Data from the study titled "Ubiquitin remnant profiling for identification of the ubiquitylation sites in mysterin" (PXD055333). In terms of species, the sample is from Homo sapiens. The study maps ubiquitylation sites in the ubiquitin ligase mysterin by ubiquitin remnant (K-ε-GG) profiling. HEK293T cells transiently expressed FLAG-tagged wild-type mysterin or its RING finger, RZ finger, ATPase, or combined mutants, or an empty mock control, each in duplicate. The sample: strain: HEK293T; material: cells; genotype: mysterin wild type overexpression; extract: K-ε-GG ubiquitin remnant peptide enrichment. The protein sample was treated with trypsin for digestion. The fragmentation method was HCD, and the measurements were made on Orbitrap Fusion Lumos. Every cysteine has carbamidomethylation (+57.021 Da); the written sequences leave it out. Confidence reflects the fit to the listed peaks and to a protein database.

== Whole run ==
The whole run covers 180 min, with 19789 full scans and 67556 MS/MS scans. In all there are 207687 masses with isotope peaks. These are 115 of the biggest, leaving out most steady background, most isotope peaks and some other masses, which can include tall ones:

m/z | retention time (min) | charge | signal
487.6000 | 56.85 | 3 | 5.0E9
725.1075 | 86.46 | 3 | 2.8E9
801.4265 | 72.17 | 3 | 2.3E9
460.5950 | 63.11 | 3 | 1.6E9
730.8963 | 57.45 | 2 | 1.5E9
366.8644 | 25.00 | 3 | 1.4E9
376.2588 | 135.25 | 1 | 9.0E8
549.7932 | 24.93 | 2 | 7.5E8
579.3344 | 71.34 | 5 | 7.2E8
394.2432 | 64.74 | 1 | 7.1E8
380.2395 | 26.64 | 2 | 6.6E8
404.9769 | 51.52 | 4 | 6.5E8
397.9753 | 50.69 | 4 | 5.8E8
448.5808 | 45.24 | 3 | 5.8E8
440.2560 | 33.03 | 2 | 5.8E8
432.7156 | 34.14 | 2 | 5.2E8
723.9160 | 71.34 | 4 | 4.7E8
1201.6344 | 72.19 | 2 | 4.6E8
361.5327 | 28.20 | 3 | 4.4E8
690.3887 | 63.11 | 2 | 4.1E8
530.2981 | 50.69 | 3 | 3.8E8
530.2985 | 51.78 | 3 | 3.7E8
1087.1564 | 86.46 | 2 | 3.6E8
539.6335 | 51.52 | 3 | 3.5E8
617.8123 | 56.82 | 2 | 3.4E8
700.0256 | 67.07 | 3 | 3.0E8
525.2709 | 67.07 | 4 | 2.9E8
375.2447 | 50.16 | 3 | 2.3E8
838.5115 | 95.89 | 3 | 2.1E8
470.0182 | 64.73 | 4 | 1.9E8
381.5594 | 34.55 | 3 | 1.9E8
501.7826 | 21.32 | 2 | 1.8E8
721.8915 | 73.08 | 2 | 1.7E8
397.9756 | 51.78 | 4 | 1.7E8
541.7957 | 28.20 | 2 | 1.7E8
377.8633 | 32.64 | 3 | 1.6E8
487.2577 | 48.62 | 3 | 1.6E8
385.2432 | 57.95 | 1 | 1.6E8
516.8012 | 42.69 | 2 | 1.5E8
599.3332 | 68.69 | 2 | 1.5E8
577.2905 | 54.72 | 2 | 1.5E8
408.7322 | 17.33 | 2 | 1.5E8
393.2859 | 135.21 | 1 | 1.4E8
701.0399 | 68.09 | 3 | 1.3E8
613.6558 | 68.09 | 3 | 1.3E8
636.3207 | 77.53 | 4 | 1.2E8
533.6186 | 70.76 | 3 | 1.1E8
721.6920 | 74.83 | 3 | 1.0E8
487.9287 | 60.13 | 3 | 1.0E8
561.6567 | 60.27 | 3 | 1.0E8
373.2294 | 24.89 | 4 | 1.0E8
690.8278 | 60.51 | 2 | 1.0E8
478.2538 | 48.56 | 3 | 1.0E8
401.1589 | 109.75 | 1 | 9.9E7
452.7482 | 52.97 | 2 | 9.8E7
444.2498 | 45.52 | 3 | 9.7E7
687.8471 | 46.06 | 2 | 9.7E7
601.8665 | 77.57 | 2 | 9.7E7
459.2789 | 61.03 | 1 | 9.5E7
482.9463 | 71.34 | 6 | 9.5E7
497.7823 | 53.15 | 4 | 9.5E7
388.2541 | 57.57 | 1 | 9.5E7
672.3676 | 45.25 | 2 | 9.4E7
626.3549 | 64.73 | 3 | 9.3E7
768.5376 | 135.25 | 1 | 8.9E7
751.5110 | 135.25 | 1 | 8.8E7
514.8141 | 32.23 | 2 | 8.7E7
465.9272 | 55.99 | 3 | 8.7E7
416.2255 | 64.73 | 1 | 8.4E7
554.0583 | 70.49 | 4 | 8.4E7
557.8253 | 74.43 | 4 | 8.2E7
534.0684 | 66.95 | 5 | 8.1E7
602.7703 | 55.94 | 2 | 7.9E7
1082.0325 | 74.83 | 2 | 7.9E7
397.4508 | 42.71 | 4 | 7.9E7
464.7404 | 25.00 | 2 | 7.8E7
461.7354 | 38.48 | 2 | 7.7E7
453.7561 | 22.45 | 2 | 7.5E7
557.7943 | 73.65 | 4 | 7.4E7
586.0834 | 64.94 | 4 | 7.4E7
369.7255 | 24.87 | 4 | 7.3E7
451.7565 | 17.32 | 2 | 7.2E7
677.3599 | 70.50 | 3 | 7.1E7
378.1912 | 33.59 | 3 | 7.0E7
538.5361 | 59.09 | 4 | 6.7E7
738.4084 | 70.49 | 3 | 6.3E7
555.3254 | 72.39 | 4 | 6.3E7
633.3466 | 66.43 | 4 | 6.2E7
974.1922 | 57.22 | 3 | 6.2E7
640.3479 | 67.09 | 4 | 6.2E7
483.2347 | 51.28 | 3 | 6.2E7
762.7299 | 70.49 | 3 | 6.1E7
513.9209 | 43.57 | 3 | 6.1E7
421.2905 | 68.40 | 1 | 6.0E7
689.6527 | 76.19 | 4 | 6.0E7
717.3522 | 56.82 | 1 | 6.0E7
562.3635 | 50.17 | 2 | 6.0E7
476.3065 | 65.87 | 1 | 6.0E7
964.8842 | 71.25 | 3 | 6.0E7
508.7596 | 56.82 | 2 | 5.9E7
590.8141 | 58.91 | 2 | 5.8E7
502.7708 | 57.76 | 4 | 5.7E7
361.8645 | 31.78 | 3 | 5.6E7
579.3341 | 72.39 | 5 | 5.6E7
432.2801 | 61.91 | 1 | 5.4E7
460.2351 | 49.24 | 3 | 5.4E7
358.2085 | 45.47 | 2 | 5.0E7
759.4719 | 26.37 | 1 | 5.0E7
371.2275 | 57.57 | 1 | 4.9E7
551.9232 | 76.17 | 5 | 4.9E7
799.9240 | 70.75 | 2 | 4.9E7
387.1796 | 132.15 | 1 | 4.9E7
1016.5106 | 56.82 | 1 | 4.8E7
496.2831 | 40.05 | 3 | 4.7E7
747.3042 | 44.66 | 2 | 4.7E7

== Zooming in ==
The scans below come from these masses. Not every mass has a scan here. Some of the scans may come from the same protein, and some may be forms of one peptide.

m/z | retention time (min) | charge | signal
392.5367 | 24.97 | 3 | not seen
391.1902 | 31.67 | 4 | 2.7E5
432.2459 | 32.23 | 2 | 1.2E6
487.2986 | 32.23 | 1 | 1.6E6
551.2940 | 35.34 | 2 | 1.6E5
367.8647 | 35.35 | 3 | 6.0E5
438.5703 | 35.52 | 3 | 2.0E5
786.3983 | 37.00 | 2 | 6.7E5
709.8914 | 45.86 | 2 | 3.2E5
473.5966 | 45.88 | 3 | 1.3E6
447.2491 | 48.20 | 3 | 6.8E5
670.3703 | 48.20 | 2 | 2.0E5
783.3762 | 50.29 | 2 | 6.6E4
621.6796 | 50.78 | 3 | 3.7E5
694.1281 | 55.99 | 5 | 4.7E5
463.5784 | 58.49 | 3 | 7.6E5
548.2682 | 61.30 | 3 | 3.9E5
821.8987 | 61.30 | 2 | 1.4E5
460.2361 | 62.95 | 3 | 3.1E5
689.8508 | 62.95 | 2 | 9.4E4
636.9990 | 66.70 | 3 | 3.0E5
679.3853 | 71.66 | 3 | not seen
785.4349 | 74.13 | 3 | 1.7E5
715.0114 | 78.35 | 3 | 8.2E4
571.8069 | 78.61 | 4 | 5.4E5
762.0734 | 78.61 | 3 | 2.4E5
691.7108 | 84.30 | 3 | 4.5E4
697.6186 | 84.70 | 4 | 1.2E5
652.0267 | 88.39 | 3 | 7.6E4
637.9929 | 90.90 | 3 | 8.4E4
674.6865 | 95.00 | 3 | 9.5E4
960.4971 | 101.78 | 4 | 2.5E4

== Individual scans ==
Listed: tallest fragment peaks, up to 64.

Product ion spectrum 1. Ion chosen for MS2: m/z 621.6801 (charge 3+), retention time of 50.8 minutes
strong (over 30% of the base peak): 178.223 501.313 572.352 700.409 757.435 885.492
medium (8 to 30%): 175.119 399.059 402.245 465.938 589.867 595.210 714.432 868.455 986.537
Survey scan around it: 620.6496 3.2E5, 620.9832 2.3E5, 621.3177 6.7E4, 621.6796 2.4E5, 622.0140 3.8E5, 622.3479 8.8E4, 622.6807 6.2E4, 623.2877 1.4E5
Putative peptide: KK(+114.04)PFVYTQGQAVLNR (prob. 0.80); else K(+114.04)KPFVYTQGQAVLNR (prob. 0.20)
These differ only in where the modification sits.
Source protein: Aminopeptidase B (RNPEP, Q9H4A4)
Explained peaks, assuming the first: y1 175.119, y3 402.245, y4 501.313, y5 572.352, y6 700.409, y7 757.435, y8 885.492, y9 986.537, b5 714.432, y8-NH3 868.455

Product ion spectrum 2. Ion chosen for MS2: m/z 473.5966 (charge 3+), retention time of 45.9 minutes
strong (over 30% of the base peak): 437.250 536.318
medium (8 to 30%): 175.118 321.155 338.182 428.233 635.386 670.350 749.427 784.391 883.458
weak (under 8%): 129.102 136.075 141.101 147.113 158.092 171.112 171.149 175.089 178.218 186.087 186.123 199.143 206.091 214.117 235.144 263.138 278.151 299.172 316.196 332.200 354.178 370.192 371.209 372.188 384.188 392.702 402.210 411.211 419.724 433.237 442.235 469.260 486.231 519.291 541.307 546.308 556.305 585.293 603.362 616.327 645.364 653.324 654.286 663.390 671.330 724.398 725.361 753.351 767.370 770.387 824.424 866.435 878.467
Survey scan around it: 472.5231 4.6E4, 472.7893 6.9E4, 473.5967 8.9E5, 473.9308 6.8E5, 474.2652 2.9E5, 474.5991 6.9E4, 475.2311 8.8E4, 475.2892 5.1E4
Putative peptide: IGQK(+114.04)ENVVVYR (prob. 0.99)
Source protein: DNA excision repair protein ERCC-6-like (ERCC6L, Q2NKX8)
Explained peaks: y1 175.118, y2 338.182, y3 437.250, y4 536.318, y5 635.386, y6 749.427, y7 878.467, b2 171.112, b3 299.172, b4 541.307, b5 670.350, b6 784.391, b6++ 392.702, b7 883.458, b7++ 442.235, y1-NH3 158.092, y2-NH3 321.155, y4-NH3 519.291, y9-NH3++ 616.327, b5-NH3 653.324, b6-NH3 767.370, b6-NH3++ 384.188, b7-NH3 866.435, internal VV-CO 171.149, internal GQ 186.087, internal NV-CO 186.123, internal VV 199.143, internal NV 214.117, internal VY-CO 235.144, internal VY 263.138, internal K(+114.04)E-H2O 354.178, internal K(+114.04)E 372.188, internal K(+114.04)EN 486.231, internal K(+114.04)ENV 585.293, imm Y 136.075

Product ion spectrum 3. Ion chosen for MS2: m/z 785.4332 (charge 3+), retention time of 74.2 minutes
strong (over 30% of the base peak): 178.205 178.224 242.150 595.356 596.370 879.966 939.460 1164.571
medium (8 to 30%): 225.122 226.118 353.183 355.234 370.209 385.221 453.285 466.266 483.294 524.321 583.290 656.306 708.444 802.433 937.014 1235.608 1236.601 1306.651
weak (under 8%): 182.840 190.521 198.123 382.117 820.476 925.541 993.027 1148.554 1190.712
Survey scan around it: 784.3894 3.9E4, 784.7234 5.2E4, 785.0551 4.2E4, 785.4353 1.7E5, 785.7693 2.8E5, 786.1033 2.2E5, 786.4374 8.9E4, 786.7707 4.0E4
Putative peptide: LQQLLPLK(+114.04)AAPQPSVSCVYK (prob. 0.90)
Source protein: Vitamin K-dependent gamma-carboxylase (GGCX, P38435)
Explained peaks: y5 656.306, y8 939.460, y10 1164.571, y11 1235.608, y12 1306.651, y15++ 879.966, b2 242.150, b3 370.209, b4 483.294, b5 596.370, b10 1190.712, b2-NH3 225.122, b3-NH3 353.183, b4-NH3 466.266, internal PQ-CO 198.123, internal PQ 226.118, internal QLL 355.234, internal K(+114.04)AA 385.221, internal PLK(+114.04) 453.285, internal PLK(+114.04)A 524.321, internal PLK(+114.04)AA 595.356, y11 isotope 1236.601

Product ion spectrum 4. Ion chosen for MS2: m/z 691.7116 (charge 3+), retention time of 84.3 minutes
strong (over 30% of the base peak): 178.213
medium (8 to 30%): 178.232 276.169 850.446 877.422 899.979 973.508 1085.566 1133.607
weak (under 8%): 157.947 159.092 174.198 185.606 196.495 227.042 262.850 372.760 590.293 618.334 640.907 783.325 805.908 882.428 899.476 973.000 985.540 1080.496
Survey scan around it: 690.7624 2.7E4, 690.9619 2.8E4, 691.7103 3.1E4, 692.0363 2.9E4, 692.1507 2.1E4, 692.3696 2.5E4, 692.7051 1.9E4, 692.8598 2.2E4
Putative peptide: KFVSLDHIK(+114.04)ELLMETR (prob. 0.80); else K(+114.04)FVSLDHIKELLMETR (prob. 0.10)
These differ only in where the modification sits.
Source protein: DNA excision repair protein ERCC-6-like (ERCC6L, Q2NKX8)
Explained peaks, assuming the first: y8 1133.607, y15++ 973.000, b2 276.169, b14++ 899.476, b14++ isotope 899.979

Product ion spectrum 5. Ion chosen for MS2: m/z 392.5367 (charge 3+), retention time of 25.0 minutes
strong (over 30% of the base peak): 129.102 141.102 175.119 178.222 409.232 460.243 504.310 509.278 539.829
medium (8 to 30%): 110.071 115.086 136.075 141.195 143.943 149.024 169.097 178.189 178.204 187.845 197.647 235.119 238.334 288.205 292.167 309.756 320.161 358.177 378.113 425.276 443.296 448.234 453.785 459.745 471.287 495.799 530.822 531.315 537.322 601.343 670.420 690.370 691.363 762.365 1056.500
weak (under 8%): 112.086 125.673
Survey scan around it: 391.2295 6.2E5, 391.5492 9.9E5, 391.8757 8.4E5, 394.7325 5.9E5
Putative peptide: AANTQK(+114.04)CIR (prob. 0.99)
Source protein: Alanine--tRNA ligase, cytoplasmic (AARS1, P49588)
Explained peaks: y1 175.119, y2 288.205, y3 448.234, y4 690.370, y6++ 460.243, b4 358.177, a2 115.086, imm R-NH3 112.086

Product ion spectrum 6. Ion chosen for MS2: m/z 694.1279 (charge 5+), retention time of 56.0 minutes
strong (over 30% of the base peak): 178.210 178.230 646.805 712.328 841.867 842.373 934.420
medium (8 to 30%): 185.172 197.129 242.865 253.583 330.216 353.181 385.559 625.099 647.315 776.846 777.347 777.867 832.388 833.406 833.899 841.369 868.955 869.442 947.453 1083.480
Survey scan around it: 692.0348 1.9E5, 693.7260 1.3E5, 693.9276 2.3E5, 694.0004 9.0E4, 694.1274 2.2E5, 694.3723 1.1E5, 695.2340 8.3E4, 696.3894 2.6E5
Putative peptide: no confident match

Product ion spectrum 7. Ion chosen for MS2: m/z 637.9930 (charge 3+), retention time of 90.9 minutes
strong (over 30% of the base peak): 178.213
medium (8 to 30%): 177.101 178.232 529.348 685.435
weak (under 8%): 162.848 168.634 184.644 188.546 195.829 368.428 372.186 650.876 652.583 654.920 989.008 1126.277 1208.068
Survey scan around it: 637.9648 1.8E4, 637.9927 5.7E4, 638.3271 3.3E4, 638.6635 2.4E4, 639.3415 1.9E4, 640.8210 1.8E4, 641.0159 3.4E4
Putative peptide: GFDEYMK(+114.04)ELGVGIALR (prob. 0.60); else other (prob. 0.40)
Source protein: Fatty acid-binding protein 5 (FABP5, Q01469), if the peptide is right
Explained peaks: y5 529.348, y7 685.435, y11++ 650.876, a2 177.101

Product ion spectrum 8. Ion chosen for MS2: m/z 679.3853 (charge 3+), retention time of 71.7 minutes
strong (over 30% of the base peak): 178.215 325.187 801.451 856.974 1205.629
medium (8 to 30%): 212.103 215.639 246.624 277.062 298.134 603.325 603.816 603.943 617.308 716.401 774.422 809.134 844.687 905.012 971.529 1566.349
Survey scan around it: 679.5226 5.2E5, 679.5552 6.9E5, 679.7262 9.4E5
Putative peptide: TFKQRYPGQVILK(+114.04)STR (prob. 0.60); else other (prob. 0.40)
Source protein: Junction-mediating and -regulatory protein (JMY, Q8N9B5), if the peptide is right
Explained peaks: b10 1205.629, b10++ 603.325, b12++ 716.401

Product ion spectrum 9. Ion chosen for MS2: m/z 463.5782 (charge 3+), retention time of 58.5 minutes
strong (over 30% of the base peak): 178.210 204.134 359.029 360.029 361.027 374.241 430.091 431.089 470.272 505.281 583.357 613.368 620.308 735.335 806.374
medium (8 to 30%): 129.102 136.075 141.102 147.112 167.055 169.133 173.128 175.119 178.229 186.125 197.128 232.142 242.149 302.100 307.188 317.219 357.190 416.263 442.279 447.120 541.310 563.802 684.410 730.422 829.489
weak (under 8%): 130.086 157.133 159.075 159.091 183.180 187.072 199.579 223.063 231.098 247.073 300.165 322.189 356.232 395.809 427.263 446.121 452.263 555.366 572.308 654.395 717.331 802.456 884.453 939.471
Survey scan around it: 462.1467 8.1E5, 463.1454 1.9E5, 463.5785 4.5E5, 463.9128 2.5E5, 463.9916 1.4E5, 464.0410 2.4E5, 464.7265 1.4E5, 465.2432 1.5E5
Putative peptide: K(+114.04)GGILADDMGLGK (prob. 0.99)
Source protein: DNA excision repair protein ERCC-6-like (ERCC6L, Q2NKX8)
Explained peaks: y1 147.112, y2 204.134, y3 317.219, y4 374.241, y5 505.281, y6 620.308, y7 735.335, y8 806.374, b2 300.165, b3 357.190, b4 470.272, b5 583.357, b6 654.395, b8 884.453, y1-H2O 129.102, y1-NH3 130.086, y2-H2O 186.125, y4-H2O 356.232, y7-H2O 717.331, b4-H2O 452.263, a4 442.279, a5 555.366, internal ADD 302.100

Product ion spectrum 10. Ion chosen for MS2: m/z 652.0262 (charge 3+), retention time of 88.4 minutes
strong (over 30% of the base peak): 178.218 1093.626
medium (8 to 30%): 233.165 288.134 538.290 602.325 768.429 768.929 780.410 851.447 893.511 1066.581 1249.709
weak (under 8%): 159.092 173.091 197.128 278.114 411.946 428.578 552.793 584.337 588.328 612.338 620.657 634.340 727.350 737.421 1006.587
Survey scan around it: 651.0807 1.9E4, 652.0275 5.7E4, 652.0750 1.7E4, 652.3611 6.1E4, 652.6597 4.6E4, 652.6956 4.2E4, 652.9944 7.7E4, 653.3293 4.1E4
Putative peptide: ASFITANGVSLLK(+114.04)DLYK (prob. 0.90)
Source protein: Protein unc-45 homolog A (UNC45A, Q9H3U1)
Explained peaks: y4 538.290, y5 780.410, y6 893.511, y7 1006.587, y8 1093.626, y10 1249.709, y13++ 768.429, y9-NH3++ 588.328, b3-H2O 288.134, internal LLK(+114.04)D 584.337, y13++ isotope 768.929

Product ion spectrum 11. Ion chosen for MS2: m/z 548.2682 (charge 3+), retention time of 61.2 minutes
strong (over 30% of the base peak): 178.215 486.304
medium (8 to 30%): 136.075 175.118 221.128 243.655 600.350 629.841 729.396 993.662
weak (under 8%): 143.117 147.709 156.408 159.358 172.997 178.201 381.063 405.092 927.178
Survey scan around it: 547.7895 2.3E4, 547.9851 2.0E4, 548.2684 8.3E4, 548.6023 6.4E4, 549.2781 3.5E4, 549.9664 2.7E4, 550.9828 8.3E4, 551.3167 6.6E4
Putative peptide: TFK(+114.04)MEYENPITR (prob. 0.90)
Source protein: DNA excision repair protein ERCC-6-like (ERCC6L, Q2NKX8)
Explained peaks: y1 175.118, y4 486.304, y4++ 243.655, y5 600.350, y6 729.396, a2 221.128, imm Y 136.075

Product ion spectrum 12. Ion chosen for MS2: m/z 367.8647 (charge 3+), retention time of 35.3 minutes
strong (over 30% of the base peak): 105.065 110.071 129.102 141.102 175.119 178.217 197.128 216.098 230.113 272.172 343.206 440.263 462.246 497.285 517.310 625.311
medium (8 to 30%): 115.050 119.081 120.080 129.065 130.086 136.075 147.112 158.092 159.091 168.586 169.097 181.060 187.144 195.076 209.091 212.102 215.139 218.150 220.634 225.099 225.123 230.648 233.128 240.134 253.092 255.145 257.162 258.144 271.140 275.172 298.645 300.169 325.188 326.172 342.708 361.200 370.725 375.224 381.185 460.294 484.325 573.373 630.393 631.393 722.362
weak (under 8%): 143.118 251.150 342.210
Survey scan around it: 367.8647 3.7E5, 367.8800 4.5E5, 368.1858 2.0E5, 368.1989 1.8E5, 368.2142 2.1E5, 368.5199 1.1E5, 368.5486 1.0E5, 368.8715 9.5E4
Putative peptide: SQFK(+114.04)GPAPR (prob. 0.99)
Source protein: Actin-related protein 2/3 complex subunit 3 (ARPC3, O15145)
Explained peaks: y1 175.119, y2 272.172, y3 343.206, y4 440.263, y4++ 220.634, y5 497.285, b2 216.098, y1-NH3 158.092, y2-NH3 255.145, imm F 120.080

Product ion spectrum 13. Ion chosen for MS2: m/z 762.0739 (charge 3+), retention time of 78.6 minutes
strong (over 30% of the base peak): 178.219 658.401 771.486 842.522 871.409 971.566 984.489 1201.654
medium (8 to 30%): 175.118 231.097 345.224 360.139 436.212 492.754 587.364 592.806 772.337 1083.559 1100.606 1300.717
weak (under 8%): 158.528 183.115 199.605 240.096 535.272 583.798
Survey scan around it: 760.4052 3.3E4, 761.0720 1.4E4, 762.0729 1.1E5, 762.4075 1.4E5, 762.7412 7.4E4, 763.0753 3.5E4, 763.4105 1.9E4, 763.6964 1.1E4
Putative peptide: NSSHAGAFVIVTEEAIAK(+114.04)GIR (prob. 0.99)
Source protein: Alanine--tRNA ligase, cytoplasmic (AARS1, P49588)
Explained peaks: y1 175.118, y3 345.224, y4 587.364, y5 658.401, y6 771.486, y7 842.522, y8 971.566, y9 1100.606, y10 1201.654, y11 1300.717, b8 772.337, b9 871.409, b9++ 436.212, b10 984.489, b10++ 492.754, b11 1083.559, b12++ 592.806, b12-H2O++ 583.798, internal TE 231.097, internal TEE 360.139

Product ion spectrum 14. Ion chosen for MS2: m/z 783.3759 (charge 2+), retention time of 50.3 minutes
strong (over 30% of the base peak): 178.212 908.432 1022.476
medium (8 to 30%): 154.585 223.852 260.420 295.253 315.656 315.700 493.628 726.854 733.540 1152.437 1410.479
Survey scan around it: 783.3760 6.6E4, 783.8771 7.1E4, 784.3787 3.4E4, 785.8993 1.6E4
Putative peptide: EATK(+114.04)NGDLEEAFK (prob. 0.60); else other (prob. 0.40)
Source protein: DNA excision repair protein ERCC-6-like (ERCC6L, Q2NKX8), if the peptide is right
Explained peaks: y8 908.432, y9 1022.476

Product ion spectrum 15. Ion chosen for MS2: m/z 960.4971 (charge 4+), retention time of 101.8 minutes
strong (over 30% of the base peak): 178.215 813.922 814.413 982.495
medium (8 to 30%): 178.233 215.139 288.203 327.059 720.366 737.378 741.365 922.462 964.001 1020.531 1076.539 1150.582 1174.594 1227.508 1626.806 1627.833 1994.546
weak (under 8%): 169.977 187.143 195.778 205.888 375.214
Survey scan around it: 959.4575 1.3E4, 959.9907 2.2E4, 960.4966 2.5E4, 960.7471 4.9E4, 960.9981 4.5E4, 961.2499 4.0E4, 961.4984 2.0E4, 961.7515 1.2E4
Putative peptide: TLLEGPDPAELLLMGSYLGK(+114.04)PGPPQPAPAPEGQDLR (prob. 0.60); else other (prob. 0.40)
Source protein: Nuclear envelope pore membrane protein POM 121C (POM121C, A8CG34), if the peptide is right
Explained peaks: y2 288.203, y7 814.413, y9 982.495, y11 1150.582, y16 1626.806, y16++ 813.922, b2 215.139, a2 187.143

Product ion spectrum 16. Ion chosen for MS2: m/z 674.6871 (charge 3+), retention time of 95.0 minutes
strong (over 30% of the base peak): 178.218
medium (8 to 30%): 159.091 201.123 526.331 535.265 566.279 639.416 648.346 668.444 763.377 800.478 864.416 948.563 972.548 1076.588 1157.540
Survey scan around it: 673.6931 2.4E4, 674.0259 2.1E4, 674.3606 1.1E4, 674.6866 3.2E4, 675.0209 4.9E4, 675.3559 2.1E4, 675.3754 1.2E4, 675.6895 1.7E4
Putative peptide: IGK(+114.04)LLGFEWTDLSSWR (prob. 0.90)
Source protein: Vitamin K-dependent gamma-carboxylase (GGCX, P38435)
Explained peaks: y4 535.265, y5 648.346, y6 763.377, y7 864.416, b4 526.331, b5 639.416, b8 972.548, internal LS 201.123, imm W 159.091

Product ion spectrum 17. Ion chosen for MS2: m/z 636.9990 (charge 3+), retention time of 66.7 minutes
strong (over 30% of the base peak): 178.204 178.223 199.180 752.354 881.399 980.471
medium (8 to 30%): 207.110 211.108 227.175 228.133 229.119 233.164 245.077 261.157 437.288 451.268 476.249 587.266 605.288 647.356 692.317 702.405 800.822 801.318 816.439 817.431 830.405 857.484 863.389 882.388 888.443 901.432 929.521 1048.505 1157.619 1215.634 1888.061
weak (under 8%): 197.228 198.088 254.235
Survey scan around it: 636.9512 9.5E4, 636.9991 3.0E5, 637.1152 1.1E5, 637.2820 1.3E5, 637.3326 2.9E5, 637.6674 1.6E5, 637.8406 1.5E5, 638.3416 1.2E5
Putative peptide: VQK(+114.04)AQFLVEFESQNK (prob. 0.99)
Source protein: DNA excision repair protein ERCC-6-like (ERCC6L, Q2NKX8)
Explained peaks: y2 261.157, y4 476.249, y5 605.288, y6 752.354, y7 881.399, y8 980.471, b2 228.133, b6 816.439, b7 929.521, b9 1157.619, y7-H2O 863.389, b2-NH3 211.108

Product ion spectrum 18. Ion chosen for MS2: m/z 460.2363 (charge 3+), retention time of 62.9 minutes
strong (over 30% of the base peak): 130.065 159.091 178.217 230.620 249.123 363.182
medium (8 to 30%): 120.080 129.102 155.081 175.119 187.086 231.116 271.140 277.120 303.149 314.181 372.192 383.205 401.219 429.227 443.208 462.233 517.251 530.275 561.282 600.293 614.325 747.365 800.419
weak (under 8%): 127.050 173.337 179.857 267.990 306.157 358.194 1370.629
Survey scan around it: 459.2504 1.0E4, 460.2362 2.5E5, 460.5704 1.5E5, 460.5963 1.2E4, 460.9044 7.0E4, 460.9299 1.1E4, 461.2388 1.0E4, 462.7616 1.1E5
Putative peptide: EFIK(+114.04)WTPGMR (prob. 0.99)
Source protein: DNA excision repair protein ERCC-6-like (ERCC6L, Q2NKX8)
Explained peaks: y1 175.119, y2 306.157, y3 363.182, y4++ 230.620, y5 561.282, y6 747.365, b2 277.120, y4-NH3 443.208, b3-H2O 372.192, b4-H2O 614.325, b5-H2O 800.419, a2 249.123, internal PG 155.081, internal K(+114.04)W 429.227, internal K(+114.04)WT 530.275, imm F 120.080, imm W 159.091

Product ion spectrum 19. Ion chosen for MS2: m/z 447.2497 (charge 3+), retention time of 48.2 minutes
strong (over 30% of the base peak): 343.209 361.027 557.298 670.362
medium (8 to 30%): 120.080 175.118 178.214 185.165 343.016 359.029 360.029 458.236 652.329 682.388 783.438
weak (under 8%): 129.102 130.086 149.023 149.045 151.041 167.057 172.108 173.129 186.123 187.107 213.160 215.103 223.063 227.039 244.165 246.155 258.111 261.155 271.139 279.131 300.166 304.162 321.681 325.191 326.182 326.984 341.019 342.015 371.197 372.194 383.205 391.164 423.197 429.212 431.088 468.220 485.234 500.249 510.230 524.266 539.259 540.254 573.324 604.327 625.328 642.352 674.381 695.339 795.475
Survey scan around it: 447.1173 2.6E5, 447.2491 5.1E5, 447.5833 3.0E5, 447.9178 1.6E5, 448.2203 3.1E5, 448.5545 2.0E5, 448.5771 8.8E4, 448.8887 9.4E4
Putative peptide: GK(+114.04)EGAIIVDPAR (prob. 0.99)
Source protein: Protein unc-45 homolog A (UNC45A, Q9H3U1)
Explained peaks: y1 175.118, y2 246.155, y3 343.209, y3++ 172.108, y4 458.236, y5 557.298, b2 300.166, b3 429.212, b6 670.362, b7 783.438, y3-NH3 326.182, b4-H2O 468.220, b5-H2O 539.259, b6-H2O 652.329, a6 642.352, internal IV-CO 185.165, internal VD-CO 187.107, internal IV 213.160, internal VD 215.103, internal EGA 258.111, internal K(+114.04)EGA 500.249

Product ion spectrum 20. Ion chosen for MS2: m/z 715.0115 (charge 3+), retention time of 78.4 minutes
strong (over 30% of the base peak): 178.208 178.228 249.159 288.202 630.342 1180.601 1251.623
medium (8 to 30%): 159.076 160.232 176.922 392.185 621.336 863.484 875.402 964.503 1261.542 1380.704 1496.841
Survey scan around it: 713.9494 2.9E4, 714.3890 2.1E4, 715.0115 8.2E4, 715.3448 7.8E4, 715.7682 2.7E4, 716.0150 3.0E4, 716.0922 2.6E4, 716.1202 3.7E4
Putative peptide: YLDLEEEADTTK(+114.04)AFDLR (prob. 0.90)
Source protein: BAG family molecular chaperone regulator 5 (BAG5, Q9UL15)
Explained peaks: y2 288.202, y5 621.336, y6 863.484, y7 964.503, y9 1180.601, y10 1251.623, b3 392.185, a2 249.159

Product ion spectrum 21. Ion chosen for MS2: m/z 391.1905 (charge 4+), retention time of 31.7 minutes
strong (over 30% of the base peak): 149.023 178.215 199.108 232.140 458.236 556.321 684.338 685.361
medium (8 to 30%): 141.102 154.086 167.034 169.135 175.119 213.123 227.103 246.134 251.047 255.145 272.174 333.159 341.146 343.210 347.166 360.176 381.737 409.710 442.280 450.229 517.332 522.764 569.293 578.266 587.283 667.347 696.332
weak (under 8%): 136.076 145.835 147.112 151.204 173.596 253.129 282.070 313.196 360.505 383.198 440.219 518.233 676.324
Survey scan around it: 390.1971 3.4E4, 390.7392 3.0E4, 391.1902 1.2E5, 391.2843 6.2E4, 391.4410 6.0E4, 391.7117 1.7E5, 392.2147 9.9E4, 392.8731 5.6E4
Putative peptide: M(+15.99)K(+114.04)QEPVRTDDGR (prob. 0.99)
Source protein: Rho-related GTP-binding protein RhoB (RHOB, P62745)
Explained peaks: y1 175.119, y2 232.140, y3 347.166, y6++ 360.176, y7++ 409.710, y8++ 458.236, y9++ 522.764, b3 518.233, y10-NH3++ 578.266

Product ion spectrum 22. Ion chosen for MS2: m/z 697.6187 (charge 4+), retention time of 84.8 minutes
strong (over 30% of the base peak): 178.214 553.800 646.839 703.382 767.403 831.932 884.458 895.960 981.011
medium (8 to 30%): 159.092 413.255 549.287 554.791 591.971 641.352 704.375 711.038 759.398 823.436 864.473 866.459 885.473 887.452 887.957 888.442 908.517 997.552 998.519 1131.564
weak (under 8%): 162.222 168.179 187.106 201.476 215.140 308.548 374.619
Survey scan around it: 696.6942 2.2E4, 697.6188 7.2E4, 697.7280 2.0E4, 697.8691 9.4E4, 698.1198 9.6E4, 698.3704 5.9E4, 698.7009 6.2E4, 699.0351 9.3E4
Putative peptide: AK(+114.04)VLDWGLQEQLWPHMEALRPR (prob. 0.99)
Source protein: Inositol-3-phosphate synthase 1 (ISYNA1, Q9NPH2)
Explained peaks: y9++ 553.800, y10++ 646.839, y11++ 703.382, y12++ 767.403, y13++ 831.932, y14++ 895.960, y16++ 981.011, y18++ 1131.564, b3 413.255, b7 884.458, b8 997.552, y14-NH3++ 887.452, b7-H2O 866.459, b9-NH3++ 554.791, imm W 159.092, y14-NH3++ isotope 887.957

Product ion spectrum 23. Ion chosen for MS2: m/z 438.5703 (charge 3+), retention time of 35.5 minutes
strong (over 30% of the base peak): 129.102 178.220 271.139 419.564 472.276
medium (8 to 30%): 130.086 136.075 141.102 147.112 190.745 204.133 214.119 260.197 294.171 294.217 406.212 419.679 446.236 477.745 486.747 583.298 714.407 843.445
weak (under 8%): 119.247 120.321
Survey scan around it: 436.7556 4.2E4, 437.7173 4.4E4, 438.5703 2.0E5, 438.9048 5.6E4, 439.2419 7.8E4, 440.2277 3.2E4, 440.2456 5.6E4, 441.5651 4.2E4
Putative peptide: VK(+114.04)EFLHNQGK (prob. 0.99)
Source protein: Aminopeptidase B (RNPEP, Q9H4A4)
Explained peaks: y1 147.112, y2 204.133, y4 446.236, y5 583.298, y7 843.445, y8++ 486.747, y1-H2O 129.102, y1-NH3 130.086, y8-H2O++ 477.745

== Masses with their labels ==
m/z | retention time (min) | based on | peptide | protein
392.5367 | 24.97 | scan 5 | AANTQK(+114.04)CIR | AARS1
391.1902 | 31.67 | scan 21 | M(+15.99)K(+114.04)QEPVRTDDGR | RHOB
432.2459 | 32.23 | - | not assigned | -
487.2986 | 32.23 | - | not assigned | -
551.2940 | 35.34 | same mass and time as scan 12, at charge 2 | SQFK(+114.04)GPAPR | ARPC3
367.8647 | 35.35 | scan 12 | SQFK(+114.04)GPAPR | ARPC3
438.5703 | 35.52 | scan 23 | VK(+114.04)EFLHNQGK | RNPEP
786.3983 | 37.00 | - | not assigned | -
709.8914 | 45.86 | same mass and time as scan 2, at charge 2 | IGQK(+114.04)ENVVVYR | ERCC6L
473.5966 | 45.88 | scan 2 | IGQK(+114.04)ENVVVYR | ERCC6L
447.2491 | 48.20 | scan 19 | GK(+114.04)EGAIIVDPAR | UNC45A
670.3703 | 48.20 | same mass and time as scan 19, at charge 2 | GK(+114.04)EGAIIVDPAR | UNC45A
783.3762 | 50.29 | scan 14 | EATK(+114.04)NGDLEEAFK (uncertain) | ERCC6L, if the peptide is right
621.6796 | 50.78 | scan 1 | KK(+114.04)PFVYTQGQAVLNR (site uncertain) | RNPEP
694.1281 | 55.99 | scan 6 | not assigned | -
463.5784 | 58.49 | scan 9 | K(+114.04)GGILADDMGLGK | ERCC6L
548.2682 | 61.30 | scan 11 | TFK(+114.04)MEYENPITR | ERCC6L
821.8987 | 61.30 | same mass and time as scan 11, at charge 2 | TFK(+114.04)MEYENPITR | ERCC6L
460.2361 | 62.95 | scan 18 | EFIK(+114.04)WTPGMR | ERCC6L
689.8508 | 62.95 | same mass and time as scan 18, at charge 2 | EFIK(+114.04)WTPGMR | ERCC6L
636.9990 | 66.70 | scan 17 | VQK(+114.04)AQFLVEFESQNK | ERCC6L
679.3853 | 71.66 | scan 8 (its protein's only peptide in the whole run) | TFKQRYPGQVILK(+114.04)STR (uncertain) | JMY, if the peptide is right (rests on one peptide)
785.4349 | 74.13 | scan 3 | LQQLLPLK(+114.04)AAPQPSVSCVYK | GGCX
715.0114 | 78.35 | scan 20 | YLDLEEEADTTK(+114.04)AFDLR | BAG5
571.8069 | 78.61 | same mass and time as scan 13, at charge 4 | NSSHAGAFVIVTEEAIAK(+114.04)GIR | AARS1
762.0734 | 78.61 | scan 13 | NSSHAGAFVIVTEEAIAK(+114.04)GIR | AARS1
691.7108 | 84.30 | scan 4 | KFVSLDHIK(+114.04)ELLMETR (site uncertain) | ERCC6L
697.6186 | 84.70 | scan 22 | AK(+114.04)VLDWGLQEQLWPHMEALRPR | ISYNA1
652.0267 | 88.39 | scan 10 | ASFITANGVSLLK(+114.04)DLYK | UNC45A
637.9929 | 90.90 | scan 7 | GFDEYMK(+114.04)ELGVGIALR (uncertain) | FABP5, if the peptide is right
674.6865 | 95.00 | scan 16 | IGK(+114.04)LLGFEWTDLSSWR | GGCX
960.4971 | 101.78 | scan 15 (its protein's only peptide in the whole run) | TLLEGPDPAELLLMGSYLGK(+114.04)PGPPQPAPAPEGQDLR (uncertain) | POM121C, if the peptide is right (rests on one peptide)

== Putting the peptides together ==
- Scans 1 and 23: 2 peptides of Aminopeptidase B (RNPEP, Q9H4A4). These scans cover residues 162-176 and 591-600 of its 650 residues.
- Scans 2, 4, 9, 11, 17 and 18: 6 peptides of DNA excision repair protein ERCC-6-like (ERCC6L, Q2NKX8). These scans cover residues 116-128, 163-172, 285-296, 383-398, 573-583 and 701-715 of its 1250 residues. Scan 14 may belong here too.
- Scans 3 and 16: 2 peptides of Vitamin K-dependent gamma-carboxylase (GGCX, P38435). These scans cover residues 34-49 and 327-346 of its 758 residues.
- Scans 5 and 13: 2 peptides of Alanine--tRNA ligase, cytoplasmic (AARS1, P49588). These scans cover residues 69-77 and 730-750 of its 968 residues.
- Scans 10 and 19: 2 peptides of Protein unc-45 homolog A (UNC45A, Q9H3U1). These scans cover residues 278-289 and 471-487 of its 944 residues.